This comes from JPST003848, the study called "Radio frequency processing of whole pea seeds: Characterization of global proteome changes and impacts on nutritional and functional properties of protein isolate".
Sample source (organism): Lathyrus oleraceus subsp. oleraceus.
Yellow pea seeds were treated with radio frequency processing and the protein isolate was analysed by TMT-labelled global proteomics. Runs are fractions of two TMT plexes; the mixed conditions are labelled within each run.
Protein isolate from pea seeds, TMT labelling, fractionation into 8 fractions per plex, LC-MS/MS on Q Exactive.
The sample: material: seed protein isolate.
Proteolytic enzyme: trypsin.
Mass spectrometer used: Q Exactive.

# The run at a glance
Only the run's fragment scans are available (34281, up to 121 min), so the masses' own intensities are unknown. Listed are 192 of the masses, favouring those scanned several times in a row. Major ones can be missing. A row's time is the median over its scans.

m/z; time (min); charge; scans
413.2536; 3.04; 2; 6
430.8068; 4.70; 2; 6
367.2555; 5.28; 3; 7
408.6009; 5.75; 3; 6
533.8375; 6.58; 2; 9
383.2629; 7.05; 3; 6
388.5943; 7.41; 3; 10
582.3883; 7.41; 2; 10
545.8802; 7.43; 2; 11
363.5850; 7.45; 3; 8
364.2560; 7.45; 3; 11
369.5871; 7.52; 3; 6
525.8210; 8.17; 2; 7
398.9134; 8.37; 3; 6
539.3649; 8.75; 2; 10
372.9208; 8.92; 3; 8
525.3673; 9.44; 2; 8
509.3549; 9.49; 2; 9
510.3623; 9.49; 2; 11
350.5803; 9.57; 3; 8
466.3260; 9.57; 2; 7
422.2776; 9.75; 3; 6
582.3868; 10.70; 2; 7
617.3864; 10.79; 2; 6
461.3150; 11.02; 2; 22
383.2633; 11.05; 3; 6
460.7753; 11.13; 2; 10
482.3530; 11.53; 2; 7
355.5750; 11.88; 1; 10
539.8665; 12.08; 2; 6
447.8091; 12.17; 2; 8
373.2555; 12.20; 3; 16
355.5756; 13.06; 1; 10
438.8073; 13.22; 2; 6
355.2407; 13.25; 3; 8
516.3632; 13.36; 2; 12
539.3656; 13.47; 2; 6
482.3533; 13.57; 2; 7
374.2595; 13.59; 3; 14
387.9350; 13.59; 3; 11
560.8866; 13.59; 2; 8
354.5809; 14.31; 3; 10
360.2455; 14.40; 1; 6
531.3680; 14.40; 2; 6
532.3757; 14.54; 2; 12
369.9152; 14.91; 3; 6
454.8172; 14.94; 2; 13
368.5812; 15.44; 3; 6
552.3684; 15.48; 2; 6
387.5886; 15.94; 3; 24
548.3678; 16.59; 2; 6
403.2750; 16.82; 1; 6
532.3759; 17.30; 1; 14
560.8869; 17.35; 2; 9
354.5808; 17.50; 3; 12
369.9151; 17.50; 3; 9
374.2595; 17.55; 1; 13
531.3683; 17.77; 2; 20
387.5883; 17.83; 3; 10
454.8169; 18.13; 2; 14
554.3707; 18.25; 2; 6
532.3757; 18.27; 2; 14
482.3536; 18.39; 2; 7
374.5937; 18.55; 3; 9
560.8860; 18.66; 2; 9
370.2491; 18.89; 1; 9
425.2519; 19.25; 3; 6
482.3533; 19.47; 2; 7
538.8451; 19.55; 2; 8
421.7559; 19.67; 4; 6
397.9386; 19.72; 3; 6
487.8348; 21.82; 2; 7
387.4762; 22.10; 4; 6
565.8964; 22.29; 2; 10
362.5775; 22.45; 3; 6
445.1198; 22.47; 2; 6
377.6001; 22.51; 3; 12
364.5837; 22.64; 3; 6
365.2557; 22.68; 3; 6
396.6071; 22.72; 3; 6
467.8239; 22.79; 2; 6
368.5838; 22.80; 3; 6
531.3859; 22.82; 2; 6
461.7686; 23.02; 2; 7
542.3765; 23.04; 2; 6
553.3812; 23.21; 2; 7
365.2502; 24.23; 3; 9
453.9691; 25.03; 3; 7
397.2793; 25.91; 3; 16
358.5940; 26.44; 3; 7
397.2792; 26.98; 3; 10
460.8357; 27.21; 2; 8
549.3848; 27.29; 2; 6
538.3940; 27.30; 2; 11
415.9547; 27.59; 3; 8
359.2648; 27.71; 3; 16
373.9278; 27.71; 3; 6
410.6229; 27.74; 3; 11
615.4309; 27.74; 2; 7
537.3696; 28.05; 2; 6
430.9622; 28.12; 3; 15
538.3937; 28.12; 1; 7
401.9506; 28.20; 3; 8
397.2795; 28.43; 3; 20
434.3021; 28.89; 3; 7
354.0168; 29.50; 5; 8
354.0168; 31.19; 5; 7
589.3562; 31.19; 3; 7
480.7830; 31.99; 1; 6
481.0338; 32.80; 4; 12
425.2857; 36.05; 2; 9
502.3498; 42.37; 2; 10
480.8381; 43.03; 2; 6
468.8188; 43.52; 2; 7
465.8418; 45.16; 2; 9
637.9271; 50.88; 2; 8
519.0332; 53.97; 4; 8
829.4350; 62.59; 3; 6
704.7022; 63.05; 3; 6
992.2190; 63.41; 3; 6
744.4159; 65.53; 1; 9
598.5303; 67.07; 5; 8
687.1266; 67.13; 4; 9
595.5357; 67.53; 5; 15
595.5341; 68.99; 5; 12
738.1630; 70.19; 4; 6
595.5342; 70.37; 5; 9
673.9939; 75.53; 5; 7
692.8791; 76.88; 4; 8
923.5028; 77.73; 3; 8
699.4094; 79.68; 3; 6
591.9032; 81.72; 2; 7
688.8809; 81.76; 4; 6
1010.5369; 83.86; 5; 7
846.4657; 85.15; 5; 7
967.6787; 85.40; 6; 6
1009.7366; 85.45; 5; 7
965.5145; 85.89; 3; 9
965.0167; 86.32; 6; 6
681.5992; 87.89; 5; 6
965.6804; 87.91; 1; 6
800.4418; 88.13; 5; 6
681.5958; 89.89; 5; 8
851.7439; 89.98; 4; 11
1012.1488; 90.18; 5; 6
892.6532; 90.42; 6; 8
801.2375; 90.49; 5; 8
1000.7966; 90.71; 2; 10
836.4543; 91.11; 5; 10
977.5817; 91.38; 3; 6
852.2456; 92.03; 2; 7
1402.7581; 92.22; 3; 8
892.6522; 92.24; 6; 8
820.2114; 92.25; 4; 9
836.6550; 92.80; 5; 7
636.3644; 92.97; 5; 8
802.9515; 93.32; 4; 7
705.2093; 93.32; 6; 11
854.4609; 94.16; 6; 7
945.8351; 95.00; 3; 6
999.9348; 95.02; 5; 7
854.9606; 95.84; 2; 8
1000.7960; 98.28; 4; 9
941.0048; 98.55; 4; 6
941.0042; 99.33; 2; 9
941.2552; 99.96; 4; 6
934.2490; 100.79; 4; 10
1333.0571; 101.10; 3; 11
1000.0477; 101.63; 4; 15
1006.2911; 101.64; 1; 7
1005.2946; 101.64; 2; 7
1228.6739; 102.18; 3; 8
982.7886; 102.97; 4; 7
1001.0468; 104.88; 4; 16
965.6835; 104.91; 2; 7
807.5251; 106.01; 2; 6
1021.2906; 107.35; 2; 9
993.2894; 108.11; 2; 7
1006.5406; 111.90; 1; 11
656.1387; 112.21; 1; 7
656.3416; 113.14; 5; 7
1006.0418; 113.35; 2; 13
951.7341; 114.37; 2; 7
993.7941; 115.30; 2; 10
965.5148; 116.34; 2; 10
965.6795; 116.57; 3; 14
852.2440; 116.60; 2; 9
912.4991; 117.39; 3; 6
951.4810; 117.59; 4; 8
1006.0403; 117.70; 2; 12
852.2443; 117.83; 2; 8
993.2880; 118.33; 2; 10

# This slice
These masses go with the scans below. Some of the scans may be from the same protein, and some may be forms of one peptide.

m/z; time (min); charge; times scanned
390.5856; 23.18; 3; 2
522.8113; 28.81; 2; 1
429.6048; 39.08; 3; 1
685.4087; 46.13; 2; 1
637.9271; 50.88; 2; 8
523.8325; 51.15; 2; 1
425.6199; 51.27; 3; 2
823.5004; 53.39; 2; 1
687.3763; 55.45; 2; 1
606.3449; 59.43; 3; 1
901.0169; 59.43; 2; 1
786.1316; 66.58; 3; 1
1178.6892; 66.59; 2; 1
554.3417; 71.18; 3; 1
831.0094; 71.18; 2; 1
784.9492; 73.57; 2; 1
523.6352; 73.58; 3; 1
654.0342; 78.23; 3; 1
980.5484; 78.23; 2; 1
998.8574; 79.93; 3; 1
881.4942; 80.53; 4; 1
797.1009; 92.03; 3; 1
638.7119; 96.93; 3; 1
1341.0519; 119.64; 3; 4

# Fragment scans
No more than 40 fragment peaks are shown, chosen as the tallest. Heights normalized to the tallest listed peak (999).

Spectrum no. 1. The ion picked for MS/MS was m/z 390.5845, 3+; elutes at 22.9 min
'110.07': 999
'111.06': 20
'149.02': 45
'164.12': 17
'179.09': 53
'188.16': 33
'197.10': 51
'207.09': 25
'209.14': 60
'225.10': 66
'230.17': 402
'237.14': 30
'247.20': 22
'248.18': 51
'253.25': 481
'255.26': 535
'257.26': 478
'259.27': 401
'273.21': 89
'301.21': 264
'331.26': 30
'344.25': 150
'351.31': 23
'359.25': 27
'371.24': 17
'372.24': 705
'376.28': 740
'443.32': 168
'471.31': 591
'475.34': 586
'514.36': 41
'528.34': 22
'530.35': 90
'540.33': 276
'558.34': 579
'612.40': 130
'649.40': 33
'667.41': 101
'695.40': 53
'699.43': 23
Possible sequences:
  [TMT6plex]-AAVSHVK[TMT6plex], firm
Peak identities: H immonium at 110.07; internal SH-CO at 197.10; internal SH-H2O at 207.09; internal HV-CO at 209.14; internal SH at 225.10; intact tag at 230.17; internal HV at 237.14; a1 at 273.21; b1 at 301.21; a2 at 344.25; y1-NH3 at 359.25; b2 at 372.24; y1 at 376.28; a3 at 443.32; b3 at 471.31; y2 at 475.34; a4 at 530.35; b4-H2O at 540.33; b4 at 558.34; y3 at 612.40; a5 at 667.41; b5 at 695.40; y4 at 699.43

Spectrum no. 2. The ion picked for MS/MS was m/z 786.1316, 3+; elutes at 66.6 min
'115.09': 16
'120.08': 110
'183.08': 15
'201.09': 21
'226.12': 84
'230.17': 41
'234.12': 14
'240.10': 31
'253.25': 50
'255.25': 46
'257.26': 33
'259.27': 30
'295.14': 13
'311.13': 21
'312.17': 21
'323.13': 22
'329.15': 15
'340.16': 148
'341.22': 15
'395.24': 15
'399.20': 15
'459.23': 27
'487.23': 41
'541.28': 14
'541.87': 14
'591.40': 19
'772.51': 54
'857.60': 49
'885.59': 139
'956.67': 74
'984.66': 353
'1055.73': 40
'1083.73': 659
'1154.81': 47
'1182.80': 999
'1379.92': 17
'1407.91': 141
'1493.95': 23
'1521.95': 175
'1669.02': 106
Possible sequences:
  [TMT6plex]-K[TMT6plex]GQLVVVPQNFVVSQQAG, good
Peak identities: F immonium at 120.08; internal PQ at 226.12; intact tag at 230.17; internal PQN at 340.16; internal QLV at 341.22; internal PQNF at 487.23; b3 at 772.51; a4 at 857.60; b4 at 885.59; a5 at 956.67; b5 at 984.66; a6 at 1055.73; b6 at 1083.73; a7 at 1154.81; b7 at 1182.80; a9 at 1379.92; b9 at 1407.91; a10 at 1493.95; b10 at 1521.95; b11 at 1669.02

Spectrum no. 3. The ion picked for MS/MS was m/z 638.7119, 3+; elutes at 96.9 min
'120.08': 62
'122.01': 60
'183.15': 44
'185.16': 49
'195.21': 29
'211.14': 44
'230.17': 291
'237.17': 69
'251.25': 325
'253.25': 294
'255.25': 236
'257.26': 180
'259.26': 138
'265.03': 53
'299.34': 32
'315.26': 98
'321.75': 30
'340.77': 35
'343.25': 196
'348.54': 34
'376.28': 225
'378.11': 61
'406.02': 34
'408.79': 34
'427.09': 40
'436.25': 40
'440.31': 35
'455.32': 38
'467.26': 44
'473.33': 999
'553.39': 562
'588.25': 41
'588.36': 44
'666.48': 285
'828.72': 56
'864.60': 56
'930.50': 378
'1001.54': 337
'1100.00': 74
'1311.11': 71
Possible sequences:
  [+229.1629]-LPIIC[+45.9877]DAILVDPK[+229.1629], good
Peak identities: internal PI-CO at 183.15; internal PI at 211.14; intact tag at 230.17; y2²⁺ at 237.17; internal C[+45.9877]D at 265.03; a1 at 315.26; b1 at 343.25; y1 at 376.28; internal IC[+45.9877]D at 378.11; b2 at 440.31; y2-H2O at 455.32; y2 at 473.33; b3 at 553.39; internal PIIC[+45.9877]D at 588.25; y3 at 588.36; b4 at 666.48; b6 at 930.50; b7 at 1001.54

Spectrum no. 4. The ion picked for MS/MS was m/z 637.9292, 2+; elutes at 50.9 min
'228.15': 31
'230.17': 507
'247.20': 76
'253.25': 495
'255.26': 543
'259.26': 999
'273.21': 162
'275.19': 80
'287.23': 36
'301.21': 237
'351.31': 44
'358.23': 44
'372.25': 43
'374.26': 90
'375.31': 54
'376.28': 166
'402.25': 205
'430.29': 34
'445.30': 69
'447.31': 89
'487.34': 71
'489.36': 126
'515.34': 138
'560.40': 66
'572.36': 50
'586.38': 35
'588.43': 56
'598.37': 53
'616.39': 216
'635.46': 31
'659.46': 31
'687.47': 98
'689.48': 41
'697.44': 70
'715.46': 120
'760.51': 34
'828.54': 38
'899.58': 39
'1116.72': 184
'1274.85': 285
Possible sequences:
  [TMT6plex]-ATLTVLAK[TMT6plex], fair
  [TMT6plex]-ATLVTLAK[TMT6plex], speculative
These differ by one swap of neighbours.
Peak identities, assuming the first: intact tag at 230.17; a1 at 273.21; b1 at 301.21; y5-NH3²⁺ at 372.25; a2 at 374.26; y1 at 376.28; b2 at 402.25; y2-NH3 at 430.29; y2 at 447.31; a3 at 487.34; b3 at 515.34; y3 at 560.40; b4-H2O at 598.37; b4 at 616.39; y4 at 659.46; b5-H2O at 697.44; b5 at 715.46; y5 at 760.51; b6 at 828.54; b7 at 899.58; precursor at 1274.85

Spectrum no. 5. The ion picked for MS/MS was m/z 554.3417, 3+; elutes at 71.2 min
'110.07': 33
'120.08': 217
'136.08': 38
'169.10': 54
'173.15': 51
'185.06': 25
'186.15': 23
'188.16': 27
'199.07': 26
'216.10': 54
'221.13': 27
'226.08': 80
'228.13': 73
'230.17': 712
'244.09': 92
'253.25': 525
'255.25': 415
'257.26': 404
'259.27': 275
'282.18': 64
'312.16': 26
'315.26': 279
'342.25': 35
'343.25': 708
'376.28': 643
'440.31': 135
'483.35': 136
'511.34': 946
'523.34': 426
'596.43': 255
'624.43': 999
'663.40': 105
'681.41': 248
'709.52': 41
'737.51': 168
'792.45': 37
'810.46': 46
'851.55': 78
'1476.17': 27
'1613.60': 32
Possible sequences:
  [TMT6plex]-LPALLNEGTFK[TMT6plex], firm
Peak identities: F immonium at 120.08; internal PA at 169.10; internal NE-CO at 216.10; internal NE-H2O at 226.08; internal LN at 228.13; intact tag at 230.17; internal NE at 244.09; internal PAL at 282.18; a1 at 315.26; b1 at 343.25; y1 at 376.28; b2 at 440.31; a3 at 483.35; b3 at 511.34; y2 at 523.34; a4 at 596.43; b4 at 624.43; y4-H2O at 663.40; y4 at 681.41; a5 at 709.52; b5 at 737.51; y5-H2O at 792.45; y5 at 810.46; b6 at 851.55

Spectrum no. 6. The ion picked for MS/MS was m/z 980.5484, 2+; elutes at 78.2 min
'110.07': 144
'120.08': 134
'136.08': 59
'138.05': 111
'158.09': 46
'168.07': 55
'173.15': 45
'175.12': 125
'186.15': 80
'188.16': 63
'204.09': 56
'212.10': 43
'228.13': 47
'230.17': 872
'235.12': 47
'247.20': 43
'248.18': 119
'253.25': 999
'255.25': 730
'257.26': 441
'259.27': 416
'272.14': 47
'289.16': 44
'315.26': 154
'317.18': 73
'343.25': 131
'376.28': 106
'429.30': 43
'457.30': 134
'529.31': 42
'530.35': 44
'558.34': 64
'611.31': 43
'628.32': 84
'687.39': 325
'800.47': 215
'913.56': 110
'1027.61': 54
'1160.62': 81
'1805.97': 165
Possible sequences:
  [TMT6plex]-LNTELLNNLGNFVNR, firm
Peak identities: F immonium at 120.08; y1-NH3 at 158.09; y1 at 175.12; intact tag at 230.17; y2-NH3 at 272.14; y2 at 289.16; a1 at 315.26; b1 at 343.25; a2 at 429.30; b2 at 457.30; a3 at 530.35; b3 at 558.34; b4 at 687.39; b5 at 800.47; b6 at 913.56; b7 at 1027.61; y10 at 1160.62

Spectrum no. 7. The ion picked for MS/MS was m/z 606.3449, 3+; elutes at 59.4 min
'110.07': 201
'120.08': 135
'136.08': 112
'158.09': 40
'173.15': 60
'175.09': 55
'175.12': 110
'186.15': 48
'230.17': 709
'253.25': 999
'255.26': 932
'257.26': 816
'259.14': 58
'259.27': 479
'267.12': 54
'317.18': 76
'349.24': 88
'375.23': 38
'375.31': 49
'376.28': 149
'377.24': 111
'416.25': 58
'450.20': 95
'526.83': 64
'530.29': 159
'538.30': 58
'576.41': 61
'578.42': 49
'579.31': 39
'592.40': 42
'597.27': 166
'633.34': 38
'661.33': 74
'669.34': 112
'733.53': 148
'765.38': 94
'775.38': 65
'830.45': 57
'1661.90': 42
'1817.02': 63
Possible sequences:
  [TMT6plex]-FW[Oxidation]ADFGDK[TMT6plex]K[TMT6plex], tentative
Peak identities: F immonium at 120.08; intact tag at 230.17; a1 at 349.24; y1 at 376.28; b1 at 377.24; y5²⁺ at 526.83; b2 at 579.31; y2 at 733.53; b4 at 765.38; precursor at 1817.02

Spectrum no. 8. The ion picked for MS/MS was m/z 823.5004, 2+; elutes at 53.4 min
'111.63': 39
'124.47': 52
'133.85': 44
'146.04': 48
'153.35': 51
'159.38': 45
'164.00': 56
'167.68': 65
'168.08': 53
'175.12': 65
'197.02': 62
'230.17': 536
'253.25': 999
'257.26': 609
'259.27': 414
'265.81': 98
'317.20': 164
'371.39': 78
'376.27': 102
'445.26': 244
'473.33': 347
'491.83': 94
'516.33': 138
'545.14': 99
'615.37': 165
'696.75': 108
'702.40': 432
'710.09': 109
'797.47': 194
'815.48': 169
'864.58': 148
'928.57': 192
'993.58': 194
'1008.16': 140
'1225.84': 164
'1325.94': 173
Possible sequences:
  [TMT6plex]-SQVASLISASPK[TMT6plex], firm
Peak identities: intact tag at 230.17; b1 at 317.20; y1 at 376.27; b2 at 445.26; y2 at 473.33; a3 at 516.33; b4 at 615.37; b5 at 702.40; b6-H2O at 797.47; b6 at 815.48; b7 at 928.57

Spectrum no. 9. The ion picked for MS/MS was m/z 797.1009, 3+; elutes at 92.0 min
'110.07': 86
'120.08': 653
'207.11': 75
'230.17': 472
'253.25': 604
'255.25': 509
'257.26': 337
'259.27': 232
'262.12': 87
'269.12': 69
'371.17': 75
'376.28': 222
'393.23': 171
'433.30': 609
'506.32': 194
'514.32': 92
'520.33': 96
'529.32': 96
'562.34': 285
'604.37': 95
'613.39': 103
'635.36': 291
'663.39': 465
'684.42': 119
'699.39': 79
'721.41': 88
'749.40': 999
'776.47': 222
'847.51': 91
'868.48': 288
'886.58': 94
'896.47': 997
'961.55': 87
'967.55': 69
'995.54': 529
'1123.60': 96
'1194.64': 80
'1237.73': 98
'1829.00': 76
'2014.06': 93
Possible sequences:
  [TMT6plex]-YLENFVQASFNALTEGK[TMT6plex], firm
Peak identities: F immonium at 120.08; intact tag at 230.17; internal NF at 262.12; y1 at 376.28; b1 at 393.23; y2 at 433.30; b2 at 506.32; y3 at 562.34; b3 at 635.36; y4 at 663.39; a4 at 721.41; b4 at 749.40; y5 at 776.47; y6 at 847.51; a5 at 868.48; b5 at 896.47; y7 at 961.55; a6 at 967.55; b6 at 995.54; b7 at 1123.60; b8 at 1194.64

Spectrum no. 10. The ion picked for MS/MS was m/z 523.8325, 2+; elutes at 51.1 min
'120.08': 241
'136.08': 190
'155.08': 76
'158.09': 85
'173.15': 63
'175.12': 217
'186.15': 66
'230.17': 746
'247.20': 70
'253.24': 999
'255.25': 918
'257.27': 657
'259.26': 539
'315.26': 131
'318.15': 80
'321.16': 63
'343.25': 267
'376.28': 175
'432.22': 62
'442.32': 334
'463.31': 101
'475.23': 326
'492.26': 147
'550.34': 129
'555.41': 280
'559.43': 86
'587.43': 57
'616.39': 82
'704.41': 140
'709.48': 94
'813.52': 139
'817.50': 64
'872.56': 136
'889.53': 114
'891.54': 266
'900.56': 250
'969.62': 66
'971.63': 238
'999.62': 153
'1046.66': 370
Possible sequences:
  [TMT6plex]-IVLPGYR, firm
Peak identities: Y immonium at 136.08; y1-NH3 at 158.09; y1 at 175.12; intact tag at 230.17; a1 at 315.26; internal PGY at 318.15; y2-NH3 at 321.16; b1 at 343.25; b2 at 442.32; y4-NH3 at 475.23; y4 at 492.26; b3 at 555.41; y6 at 704.41; b5 at 709.48; precursor at 1046.66

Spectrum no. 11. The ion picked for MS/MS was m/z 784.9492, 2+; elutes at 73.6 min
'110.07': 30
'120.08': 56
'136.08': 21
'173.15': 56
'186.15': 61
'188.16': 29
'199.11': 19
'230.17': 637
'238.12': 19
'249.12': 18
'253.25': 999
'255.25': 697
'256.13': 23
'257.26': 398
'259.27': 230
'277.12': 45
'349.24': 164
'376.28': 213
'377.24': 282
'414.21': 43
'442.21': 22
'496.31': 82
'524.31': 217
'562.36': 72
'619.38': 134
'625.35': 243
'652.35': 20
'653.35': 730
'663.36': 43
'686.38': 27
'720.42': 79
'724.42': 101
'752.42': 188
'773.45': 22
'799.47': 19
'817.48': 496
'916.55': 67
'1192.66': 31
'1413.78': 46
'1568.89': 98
Possible sequences:
  [TMT6plex]-FFEVPTGWK[TMT6plex], firm
Peak identities: F immonium at 120.08; internal PT at 199.11; intact tag at 230.17; internal PTG-H2O at 238.12; internal FE-CO at 249.12; internal PTG at 256.13; internal FE at 277.12; a1 at 349.24; y1 at 376.28; b1 at 377.24; internal PTGW at 442.21; a2 at 496.31; b2 at 524.31; y2 at 562.36; y3 at 619.38; a3 at 625.35; b3 at 653.35; y4 at 720.42; a4 at 724.42; b4 at 752.42; y5-H2O at 799.47; y5 at 817.48; y6 at 916.55; y8 at 1192.66; precursor at 1568.89

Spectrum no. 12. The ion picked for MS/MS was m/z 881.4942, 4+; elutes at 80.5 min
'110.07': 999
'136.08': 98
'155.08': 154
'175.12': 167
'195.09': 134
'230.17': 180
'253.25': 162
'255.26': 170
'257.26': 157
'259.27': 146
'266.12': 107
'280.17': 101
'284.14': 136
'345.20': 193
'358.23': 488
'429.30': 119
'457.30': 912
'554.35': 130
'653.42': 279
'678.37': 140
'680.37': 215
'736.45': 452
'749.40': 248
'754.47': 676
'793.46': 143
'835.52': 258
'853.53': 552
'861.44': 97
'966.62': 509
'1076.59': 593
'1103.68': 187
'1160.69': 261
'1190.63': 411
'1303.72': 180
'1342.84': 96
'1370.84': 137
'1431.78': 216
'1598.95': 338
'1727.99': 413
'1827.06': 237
Possible sequences:
  [TMT6plex]-QVPVTVLHGPIIDEVHQQINPWIYQITR, firm
Peak identities: H immonium at 110.07; Y immonium at 136.08; internal GP at 155.08; y1 at 175.12; internal HG at 195.09; intact tag at 230.17; internal HQ at 266.12; internal PW at 284.14; b1 at 358.23; a2 at 429.30; b2 at 457.30; b3 at 554.35; b4 at 653.42; y5 at 680.37; b5-H2O at 736.45; b5 at 754.47; y6 at 793.46; b6-H2O at 835.52; b6 at 853.53; b7 at 966.62; y8 at 1076.59; b8 at 1103.68; b9 at 1160.69; y9 at 1190.63; y10 at 1303.72; a11 at 1342.84; b11 at 1370.84; y11 at 1431.78; b13 at 1598.95; b14 at 1727.99; b15 at 1827.06

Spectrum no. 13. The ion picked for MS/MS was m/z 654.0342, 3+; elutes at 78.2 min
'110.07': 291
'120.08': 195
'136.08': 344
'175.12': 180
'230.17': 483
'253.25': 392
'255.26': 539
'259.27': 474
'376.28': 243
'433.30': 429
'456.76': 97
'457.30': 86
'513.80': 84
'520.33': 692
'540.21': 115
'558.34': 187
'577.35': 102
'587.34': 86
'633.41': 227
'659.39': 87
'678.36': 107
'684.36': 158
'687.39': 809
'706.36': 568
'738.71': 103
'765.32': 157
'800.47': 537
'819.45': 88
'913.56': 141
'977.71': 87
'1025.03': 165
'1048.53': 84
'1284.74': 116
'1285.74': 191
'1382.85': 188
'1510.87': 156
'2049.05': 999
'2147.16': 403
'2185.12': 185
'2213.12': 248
The same neutral mass as scan 6, in a different charge state and at about the same time. Shared peaks include that scan's b2, b3, b4, b5, b6 and y1.
Possible sequences:
  [TMT6plex]-LNTELLNNLGNFVNR, firm
Peak identities: F immonium at 120.08; y1 at 175.12; intact tag at 230.17; b2 at 457.30; b3 at 558.34; a4 at 659.39; b4 at 687.39; y6 at 706.36; b5 at 800.47; y7 at 819.45; b6 at 913.56

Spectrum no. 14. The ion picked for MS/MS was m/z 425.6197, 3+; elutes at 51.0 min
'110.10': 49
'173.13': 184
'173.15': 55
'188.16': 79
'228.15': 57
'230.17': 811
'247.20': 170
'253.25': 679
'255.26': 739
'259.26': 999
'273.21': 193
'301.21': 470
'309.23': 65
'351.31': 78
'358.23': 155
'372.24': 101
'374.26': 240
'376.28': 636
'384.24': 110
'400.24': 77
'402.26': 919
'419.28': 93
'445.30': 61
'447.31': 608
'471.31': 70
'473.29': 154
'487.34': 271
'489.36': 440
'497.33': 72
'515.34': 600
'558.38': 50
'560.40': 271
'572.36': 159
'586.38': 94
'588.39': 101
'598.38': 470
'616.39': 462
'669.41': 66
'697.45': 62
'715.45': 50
Possible sequences:
  [TMT6plex]-ATLVTLAK[TMT6plex], good
  [TMT6plex]-ATLTVLAK[TMT6plex], speculative
These differ by one swap of neighbours.
Peak identities, assuming the first: intact tag at 230.17; a1 at 273.21; b1 at 301.21; y5-NH3²⁺ at 372.24; a2 at 374.26; y1 at 376.28; b2-H2O at 384.24; b2 at 402.26; y2 at 447.31; a3 at 487.34; b3-H2O at 497.33; b3 at 515.34; y3 at 560.40; b5-H2O at 697.45; b5 at 715.45

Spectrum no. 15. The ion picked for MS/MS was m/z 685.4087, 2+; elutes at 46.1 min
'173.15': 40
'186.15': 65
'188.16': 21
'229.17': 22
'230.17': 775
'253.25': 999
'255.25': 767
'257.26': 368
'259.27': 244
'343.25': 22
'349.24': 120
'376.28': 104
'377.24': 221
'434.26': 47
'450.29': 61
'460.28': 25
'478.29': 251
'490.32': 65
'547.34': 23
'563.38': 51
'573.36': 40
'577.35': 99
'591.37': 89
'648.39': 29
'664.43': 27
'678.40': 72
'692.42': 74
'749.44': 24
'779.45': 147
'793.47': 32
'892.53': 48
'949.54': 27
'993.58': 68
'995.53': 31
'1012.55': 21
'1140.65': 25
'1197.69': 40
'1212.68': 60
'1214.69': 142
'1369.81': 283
Possible sequences:
  [TMT6plex]-FTITTSNK[TMT6plex], firm
Peak identities: intact tag at 230.17; a1 at 349.24; y1 at 376.28; b1 at 377.24; a2 at 450.29; b2-H2O at 460.28; b2 at 478.29; y2 at 490.32; a3 at 563.38; b3-H2O at 573.36; y3 at 577.35; b3 at 591.37; a4 at 664.43; y4 at 678.40; b4 at 692.42; y5 at 779.45; b5 at 793.47; y6 at 892.53; y7 at 993.58; precursor at 1369.81

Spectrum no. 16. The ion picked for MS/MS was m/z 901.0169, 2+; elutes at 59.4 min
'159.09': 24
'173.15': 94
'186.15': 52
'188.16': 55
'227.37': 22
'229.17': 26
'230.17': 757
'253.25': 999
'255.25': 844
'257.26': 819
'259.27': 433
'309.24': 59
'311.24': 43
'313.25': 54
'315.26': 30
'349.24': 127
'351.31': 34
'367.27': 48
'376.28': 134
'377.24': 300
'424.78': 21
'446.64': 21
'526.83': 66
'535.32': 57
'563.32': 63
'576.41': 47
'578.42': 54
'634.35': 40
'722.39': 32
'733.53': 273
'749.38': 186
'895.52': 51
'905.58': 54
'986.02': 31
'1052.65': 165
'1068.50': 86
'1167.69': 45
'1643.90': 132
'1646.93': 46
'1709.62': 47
Possible sequences:
  [TMT6plex]-FWADFGDK[TMT6plex]K[TMT6plex], firm
Peak identities: W immonium at 159.09; intact tag at 230.17; a1 at 349.24; y1 at 376.28; b1 at 377.24; y5²⁺ at 526.83; a2 at 535.32; b2 at 563.32; b3 at 634.35; y2 at 733.53; b4 at 749.38; y4 at 905.58; y5 at 1052.65; b7 at 1068.50

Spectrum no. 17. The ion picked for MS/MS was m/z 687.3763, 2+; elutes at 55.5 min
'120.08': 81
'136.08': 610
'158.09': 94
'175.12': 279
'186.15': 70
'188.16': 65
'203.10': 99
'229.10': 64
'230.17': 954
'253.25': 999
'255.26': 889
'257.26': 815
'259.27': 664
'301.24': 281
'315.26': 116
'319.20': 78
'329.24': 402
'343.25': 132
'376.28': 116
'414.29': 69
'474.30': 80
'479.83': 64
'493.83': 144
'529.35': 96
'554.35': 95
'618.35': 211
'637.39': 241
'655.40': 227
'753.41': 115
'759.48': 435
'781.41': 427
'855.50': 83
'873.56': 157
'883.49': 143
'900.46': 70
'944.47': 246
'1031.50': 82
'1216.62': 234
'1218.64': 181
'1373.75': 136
Possible sequences:
  [TMT6plex]-LMSGYYLAAR, firm
Peak identities: Y immonium at 136.08; y1-NH3 at 158.09; y1 at 175.12; intact tag at 230.17; a1 at 315.26; b1 at 343.25; b2 at 474.30; b4 at 618.35; a5 at 753.41; b5 at 781.41; y8 at 900.46; b6 at 944.47; y9 at 1031.50; precursor at 1373.75

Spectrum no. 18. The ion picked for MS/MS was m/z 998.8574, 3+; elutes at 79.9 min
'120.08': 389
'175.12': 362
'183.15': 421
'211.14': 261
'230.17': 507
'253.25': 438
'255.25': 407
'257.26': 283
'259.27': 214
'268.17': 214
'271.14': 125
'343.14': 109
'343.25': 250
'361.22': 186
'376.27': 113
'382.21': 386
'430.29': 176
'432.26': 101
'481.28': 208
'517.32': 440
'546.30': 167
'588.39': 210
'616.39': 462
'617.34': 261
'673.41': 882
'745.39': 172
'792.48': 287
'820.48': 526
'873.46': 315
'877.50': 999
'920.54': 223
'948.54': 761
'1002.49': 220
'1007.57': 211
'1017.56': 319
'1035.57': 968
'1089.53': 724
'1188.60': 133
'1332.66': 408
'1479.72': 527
Possible sequences:
  [TMT6plex]-LSSVGFGASPLGNVFGSVSEQQANASVR, fair
Peak identities: F immonium at 120.08; y1 at 175.12; internal PL-CO at 183.15; internal PL at 211.14; intact tag at 230.17; internal PLG at 268.17; internal GNV at 271.14; b1 at 343.25; y3 at 361.22; internal PLGN at 382.21; b2 at 430.29; y4 at 432.26; internal PLGNV at 481.28; b3 at 517.32; y5 at 546.30; a4 at 588.39; b4 at 616.39; y6 at 617.34; b5 at 673.41; y7 at 745.39; a6 at 792.48; b6 at 820.48; y8 at 873.46; b7 at 877.50; a8 at 920.54; b8 at 948.54; y9 at 1002.49; a9 at 1007.57; b9-H2O at 1017.56; b9 at 1035.57; y10 at 1089.53; y11 at 1188.60; y13 at 1332.66; y14 at 1479.72

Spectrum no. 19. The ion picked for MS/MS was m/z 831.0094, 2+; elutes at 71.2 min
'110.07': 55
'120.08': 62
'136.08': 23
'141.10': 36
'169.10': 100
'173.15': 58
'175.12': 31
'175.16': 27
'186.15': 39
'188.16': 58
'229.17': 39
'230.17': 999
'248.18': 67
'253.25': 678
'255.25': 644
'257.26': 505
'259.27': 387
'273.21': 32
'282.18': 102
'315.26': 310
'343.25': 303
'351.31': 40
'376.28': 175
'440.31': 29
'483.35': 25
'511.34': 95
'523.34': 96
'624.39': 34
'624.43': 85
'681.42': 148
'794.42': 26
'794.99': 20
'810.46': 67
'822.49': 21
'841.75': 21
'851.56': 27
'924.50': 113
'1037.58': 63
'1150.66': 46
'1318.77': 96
The same neutral mass as scan 5, at another charge and at about the same time. Recurring here: that scan's b2, b3, b4, b6, y1, y2, y4 and y5.
Possible sequences:
  [TMT6plex]-LPALLNEGTFK[TMT6plex], firm
Peak identities: F immonium at 120.08; intact tag at 230.17; internal PAL at 282.18; a1 at 315.26; b1 at 343.25; y1 at 376.28; b2 at 440.31; a3 at 483.35; b3 at 511.34; y2 at 523.34; y3 at 624.39; b4 at 624.43; y4 at 681.42; y5 at 810.46; precursor-NH3²⁺ at 822.49; b6 at 851.56; y6 at 924.50; y7 at 1037.58; y8 at 1150.66

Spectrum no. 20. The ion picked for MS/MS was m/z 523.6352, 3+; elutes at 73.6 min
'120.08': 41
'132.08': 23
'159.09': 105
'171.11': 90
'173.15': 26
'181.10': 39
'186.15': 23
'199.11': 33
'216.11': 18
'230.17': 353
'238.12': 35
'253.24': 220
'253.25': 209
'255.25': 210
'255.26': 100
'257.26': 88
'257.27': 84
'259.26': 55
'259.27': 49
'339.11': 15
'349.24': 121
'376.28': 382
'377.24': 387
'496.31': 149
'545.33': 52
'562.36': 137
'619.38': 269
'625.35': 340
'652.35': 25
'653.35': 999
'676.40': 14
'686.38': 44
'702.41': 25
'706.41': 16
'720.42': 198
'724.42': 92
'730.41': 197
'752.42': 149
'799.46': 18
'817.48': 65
Same neutral mass as scan 11, at another charge and at about the same time. The peaks in common include that scan's b1, b3, b4, y1, y2, y3, y4 and y5.
Possible sequences:
  [TMT6plex]-FFEVPTGWK[TMT6plex], firm
Peak identities: F immonium at 120.08; W immonium at 159.09; internal PT-CO at 171.11; internal PT-H2O at 181.10; internal PT at 199.11; intact tag at 230.17; a1 at 349.24; y1 at 376.28; b1 at 377.24; a2 at 496.31; y2-NH3 at 545.33; y2 at 562.36; y3 at 619.38; a3 at 625.35; b3 at 653.35; y4-H2O at 702.41; y4 at 720.42; a4 at 724.42; b4 at 752.42; y5-H2O at 799.46; y5 at 817.48

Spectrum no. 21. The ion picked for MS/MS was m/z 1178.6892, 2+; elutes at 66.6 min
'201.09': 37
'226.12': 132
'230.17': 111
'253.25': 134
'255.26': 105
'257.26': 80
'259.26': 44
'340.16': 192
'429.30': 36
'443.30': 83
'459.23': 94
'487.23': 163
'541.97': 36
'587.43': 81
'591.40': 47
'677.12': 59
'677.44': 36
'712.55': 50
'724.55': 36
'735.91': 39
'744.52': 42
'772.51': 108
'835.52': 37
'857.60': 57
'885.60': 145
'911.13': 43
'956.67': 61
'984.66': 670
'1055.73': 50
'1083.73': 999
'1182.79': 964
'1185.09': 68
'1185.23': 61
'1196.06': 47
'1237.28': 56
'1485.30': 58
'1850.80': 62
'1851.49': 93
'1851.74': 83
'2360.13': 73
Same neutral mass as scan 2, in a different charge state and at about the same time. Recurring here: scan 2's b3, b4, b5, b6 and b7.
Possible sequences:
  [TMT6plex]-K[TMT6plex]GQLVVVPQNFVVSQQAG, fair
Peak identities: internal PQ at 226.12; intact tag at 230.17; internal PQN at 340.16; internal PQNF at 487.23; b1 at 587.43; a3 at 744.52; b3 at 772.51; a4 at 857.60; b4 at 885.60; a5 at 956.67; b5 at 984.66; a6 at 1055.73; b6 at 1083.73; b7 at 1182.79

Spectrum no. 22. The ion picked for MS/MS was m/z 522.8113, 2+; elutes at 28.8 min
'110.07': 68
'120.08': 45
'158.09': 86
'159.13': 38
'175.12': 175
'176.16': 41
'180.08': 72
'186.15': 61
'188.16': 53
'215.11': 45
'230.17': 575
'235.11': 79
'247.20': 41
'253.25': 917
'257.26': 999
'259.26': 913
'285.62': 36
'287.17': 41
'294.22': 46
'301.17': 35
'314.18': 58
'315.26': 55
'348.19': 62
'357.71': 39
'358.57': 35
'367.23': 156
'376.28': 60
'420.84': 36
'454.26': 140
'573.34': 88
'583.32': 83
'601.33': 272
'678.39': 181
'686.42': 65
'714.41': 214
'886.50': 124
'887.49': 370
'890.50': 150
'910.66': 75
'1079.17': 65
Possible sequences:
  [TMT6plex]-HSFLVGR, fair
Peak identities: H immonium at 110.07; F immonium at 120.08; y1-NH3 at 158.09; y1 at 175.12; y2-NH3 at 215.11; intact tag at 230.17; y3-NH3 at 314.18; internal SFL at 348.19; b4²⁺ at 357.71; b1 at 367.23; b2 at 454.26; a3 at 573.34; b3-H2O at 583.32; b3 at 601.33; y6 at 678.39; a4 at 686.42; b4 at 714.41

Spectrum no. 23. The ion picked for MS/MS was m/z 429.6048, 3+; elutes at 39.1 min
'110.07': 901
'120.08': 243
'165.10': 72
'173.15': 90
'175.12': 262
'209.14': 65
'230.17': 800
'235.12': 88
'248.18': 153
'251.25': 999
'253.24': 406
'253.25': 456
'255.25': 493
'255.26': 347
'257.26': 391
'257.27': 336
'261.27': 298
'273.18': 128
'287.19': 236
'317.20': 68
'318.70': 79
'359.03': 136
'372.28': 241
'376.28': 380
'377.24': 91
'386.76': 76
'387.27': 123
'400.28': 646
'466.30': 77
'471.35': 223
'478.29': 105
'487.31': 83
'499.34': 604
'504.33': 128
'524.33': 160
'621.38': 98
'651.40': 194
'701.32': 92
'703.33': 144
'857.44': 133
Possible sequences:
  [TMT6plex]-GLVHFQK[TMT6plex], firm
Peak identities: H immonium at 110.07; F immonium at 120.08; intact tag at 230.17; b1 at 287.19; b4²⁺ at 318.70; a2 at 372.28; y1 at 376.28; b2 at 400.28; a3 at 471.35; y2-NH3 at 487.31; b3 at 499.34; y2 at 504.33; y3 at 651.40

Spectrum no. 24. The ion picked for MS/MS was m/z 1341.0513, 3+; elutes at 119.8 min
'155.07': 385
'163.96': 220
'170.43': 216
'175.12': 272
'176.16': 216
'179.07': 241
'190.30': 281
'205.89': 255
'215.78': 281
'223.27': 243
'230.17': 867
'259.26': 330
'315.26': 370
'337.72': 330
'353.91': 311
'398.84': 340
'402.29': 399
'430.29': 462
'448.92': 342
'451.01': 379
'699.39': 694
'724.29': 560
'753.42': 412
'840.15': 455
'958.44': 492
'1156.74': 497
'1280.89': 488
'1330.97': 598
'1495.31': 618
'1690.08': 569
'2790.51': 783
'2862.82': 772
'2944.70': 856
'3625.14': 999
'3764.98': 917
Possible sequences: no confident match

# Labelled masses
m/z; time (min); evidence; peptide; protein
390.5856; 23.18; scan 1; [TMT6plex]-AAVSHVK[TMT6plex]; Cupin type-1 domain-containing protein (A0A9D4W4Y0)
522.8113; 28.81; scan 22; [TMT6plex]-HSFLVGR (uncertain); Cupin type-1 domain-containing protein (A0A9D4W4Y0), if the peptide is right
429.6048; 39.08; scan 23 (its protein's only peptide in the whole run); [TMT6plex]-GLVHFQK[TMT6plex]; GER1 (rests on one peptide)
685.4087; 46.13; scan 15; [TMT6plex]-FTITTSNK[TMT6plex]; Signal peptidase complex subunit 3 (A0A9D4WYY2)
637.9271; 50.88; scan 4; [TMT6plex]-ATLTVLAK[TMT6plex] (uncertain); -
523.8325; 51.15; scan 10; [TMT6plex]-IVLPGYR; Signal peptidase complex subunit 3 (A0A9D4WYY2)
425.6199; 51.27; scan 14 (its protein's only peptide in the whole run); [TMT6plex]-ATLVTLAK[TMT6plex]; DUF4371 domain-containing protein (A0A9D5AGG0) (rests on one peptide)
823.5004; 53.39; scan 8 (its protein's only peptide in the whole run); [TMT6plex]-SQVASLISASPK[TMT6plex]; cysteine desulfurase (A0A9D4YN14) (rests on one peptide)
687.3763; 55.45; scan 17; [TMT6plex]-LMSGYYLAAR; Alpha-mannosidase (A0A9D4XW30)
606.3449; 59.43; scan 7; [TMT6plex]-FW[Oxidation]ADFGDK[TMT6plex]K[TMT6plex] (only a guess); Glutathione S-transferase (A0A9D4YMK6), if the peptide is right
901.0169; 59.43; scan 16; [TMT6plex]-FWADFGDK[TMT6plex]K[TMT6plex]; Glutathione S-transferase (A0A9D4YMK6)
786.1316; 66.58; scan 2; [TMT6plex]-K[TMT6plex]GQLVVVPQNFVVSQQAG; Cupin type-1 domain-containing protein (A0A9D4W4Y0)
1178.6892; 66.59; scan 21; [TMT6plex]-K[TMT6plex]GQLVVVPQNFVVSQQAG (uncertain); Cupin type-1 domain-containing protein (A0A9D4W4Y0), if the peptide is right
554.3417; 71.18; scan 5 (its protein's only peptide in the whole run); [TMT6plex]-LPALLNEGTFK[TMT6plex]; CHI (rests on one peptide)
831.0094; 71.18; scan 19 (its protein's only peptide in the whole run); [TMT6plex]-LPALLNEGTFK[TMT6plex]; CHI (rests on one peptide)
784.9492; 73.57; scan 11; [TMT6plex]-FFEVPTGWK[TMT6plex]; PGM1 (or a close relative)
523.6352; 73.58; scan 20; [TMT6plex]-FFEVPTGWK[TMT6plex]; PGM1 (or a close relative)
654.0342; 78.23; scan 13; [TMT6plex]-LNTELLNNLGNFVNR; methionine--tRNA ligase (A0A9D4ZZL0)
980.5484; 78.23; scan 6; [TMT6plex]-LNTELLNNLGNFVNR; methionine--tRNA ligase (A0A9D4ZZL0)
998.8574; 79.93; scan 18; [TMT6plex]-LSSVGFGASPLGNVFGSVSEQQANASVR (uncertain); -
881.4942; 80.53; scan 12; [TMT6plex]-QVPVTVLHGPIIDEVHQQINPWIYQITR; Alpha-mannosidase (A0A9D4XW30)
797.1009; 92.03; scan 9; [TMT6plex]-YLENFVQASFNALTEGK[TMT6plex]; PGM1
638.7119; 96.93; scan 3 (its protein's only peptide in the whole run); [+229.1629]-LPIIC[+45.9877]DAILVDPK[+229.1629]; Valine--tRNA ligase, mitochondrial (A0A9D4WEE0) (rests on one peptide)
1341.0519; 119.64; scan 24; unknown; -

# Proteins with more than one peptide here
- Scans 1 and 2: 2 peptides of Cupin type-1 domain-containing protein (KIW84_061704, A0A9D4W4Y0). These scans cover residues 493-510 and 526-532 of its 572 residues. Scans 21 and 22 may belong here too.
- Scans 9, 11 and 20: 2 peptides of Phosphoglucomutase, cytoplasmic (PGM1, Q9SM60). These scans cover residues 36-52 and 363-371 of its 582 residues. 1 of the peptides could also come from a close relative.
- Scans 10 and 15: 2 peptides of Signal peptidase complex subunit 3 (KIW84_055731, A0A9D4WYY2). These scans cover residues 113-120 and 155-161 of its 167 residues.
- Scans 12 and 17: 2 peptides of Alpha-mannosidase (KIW84_033128, A0A9D4XW30). These scans cover residues 372-381 and 665-692 of its 1015 residues.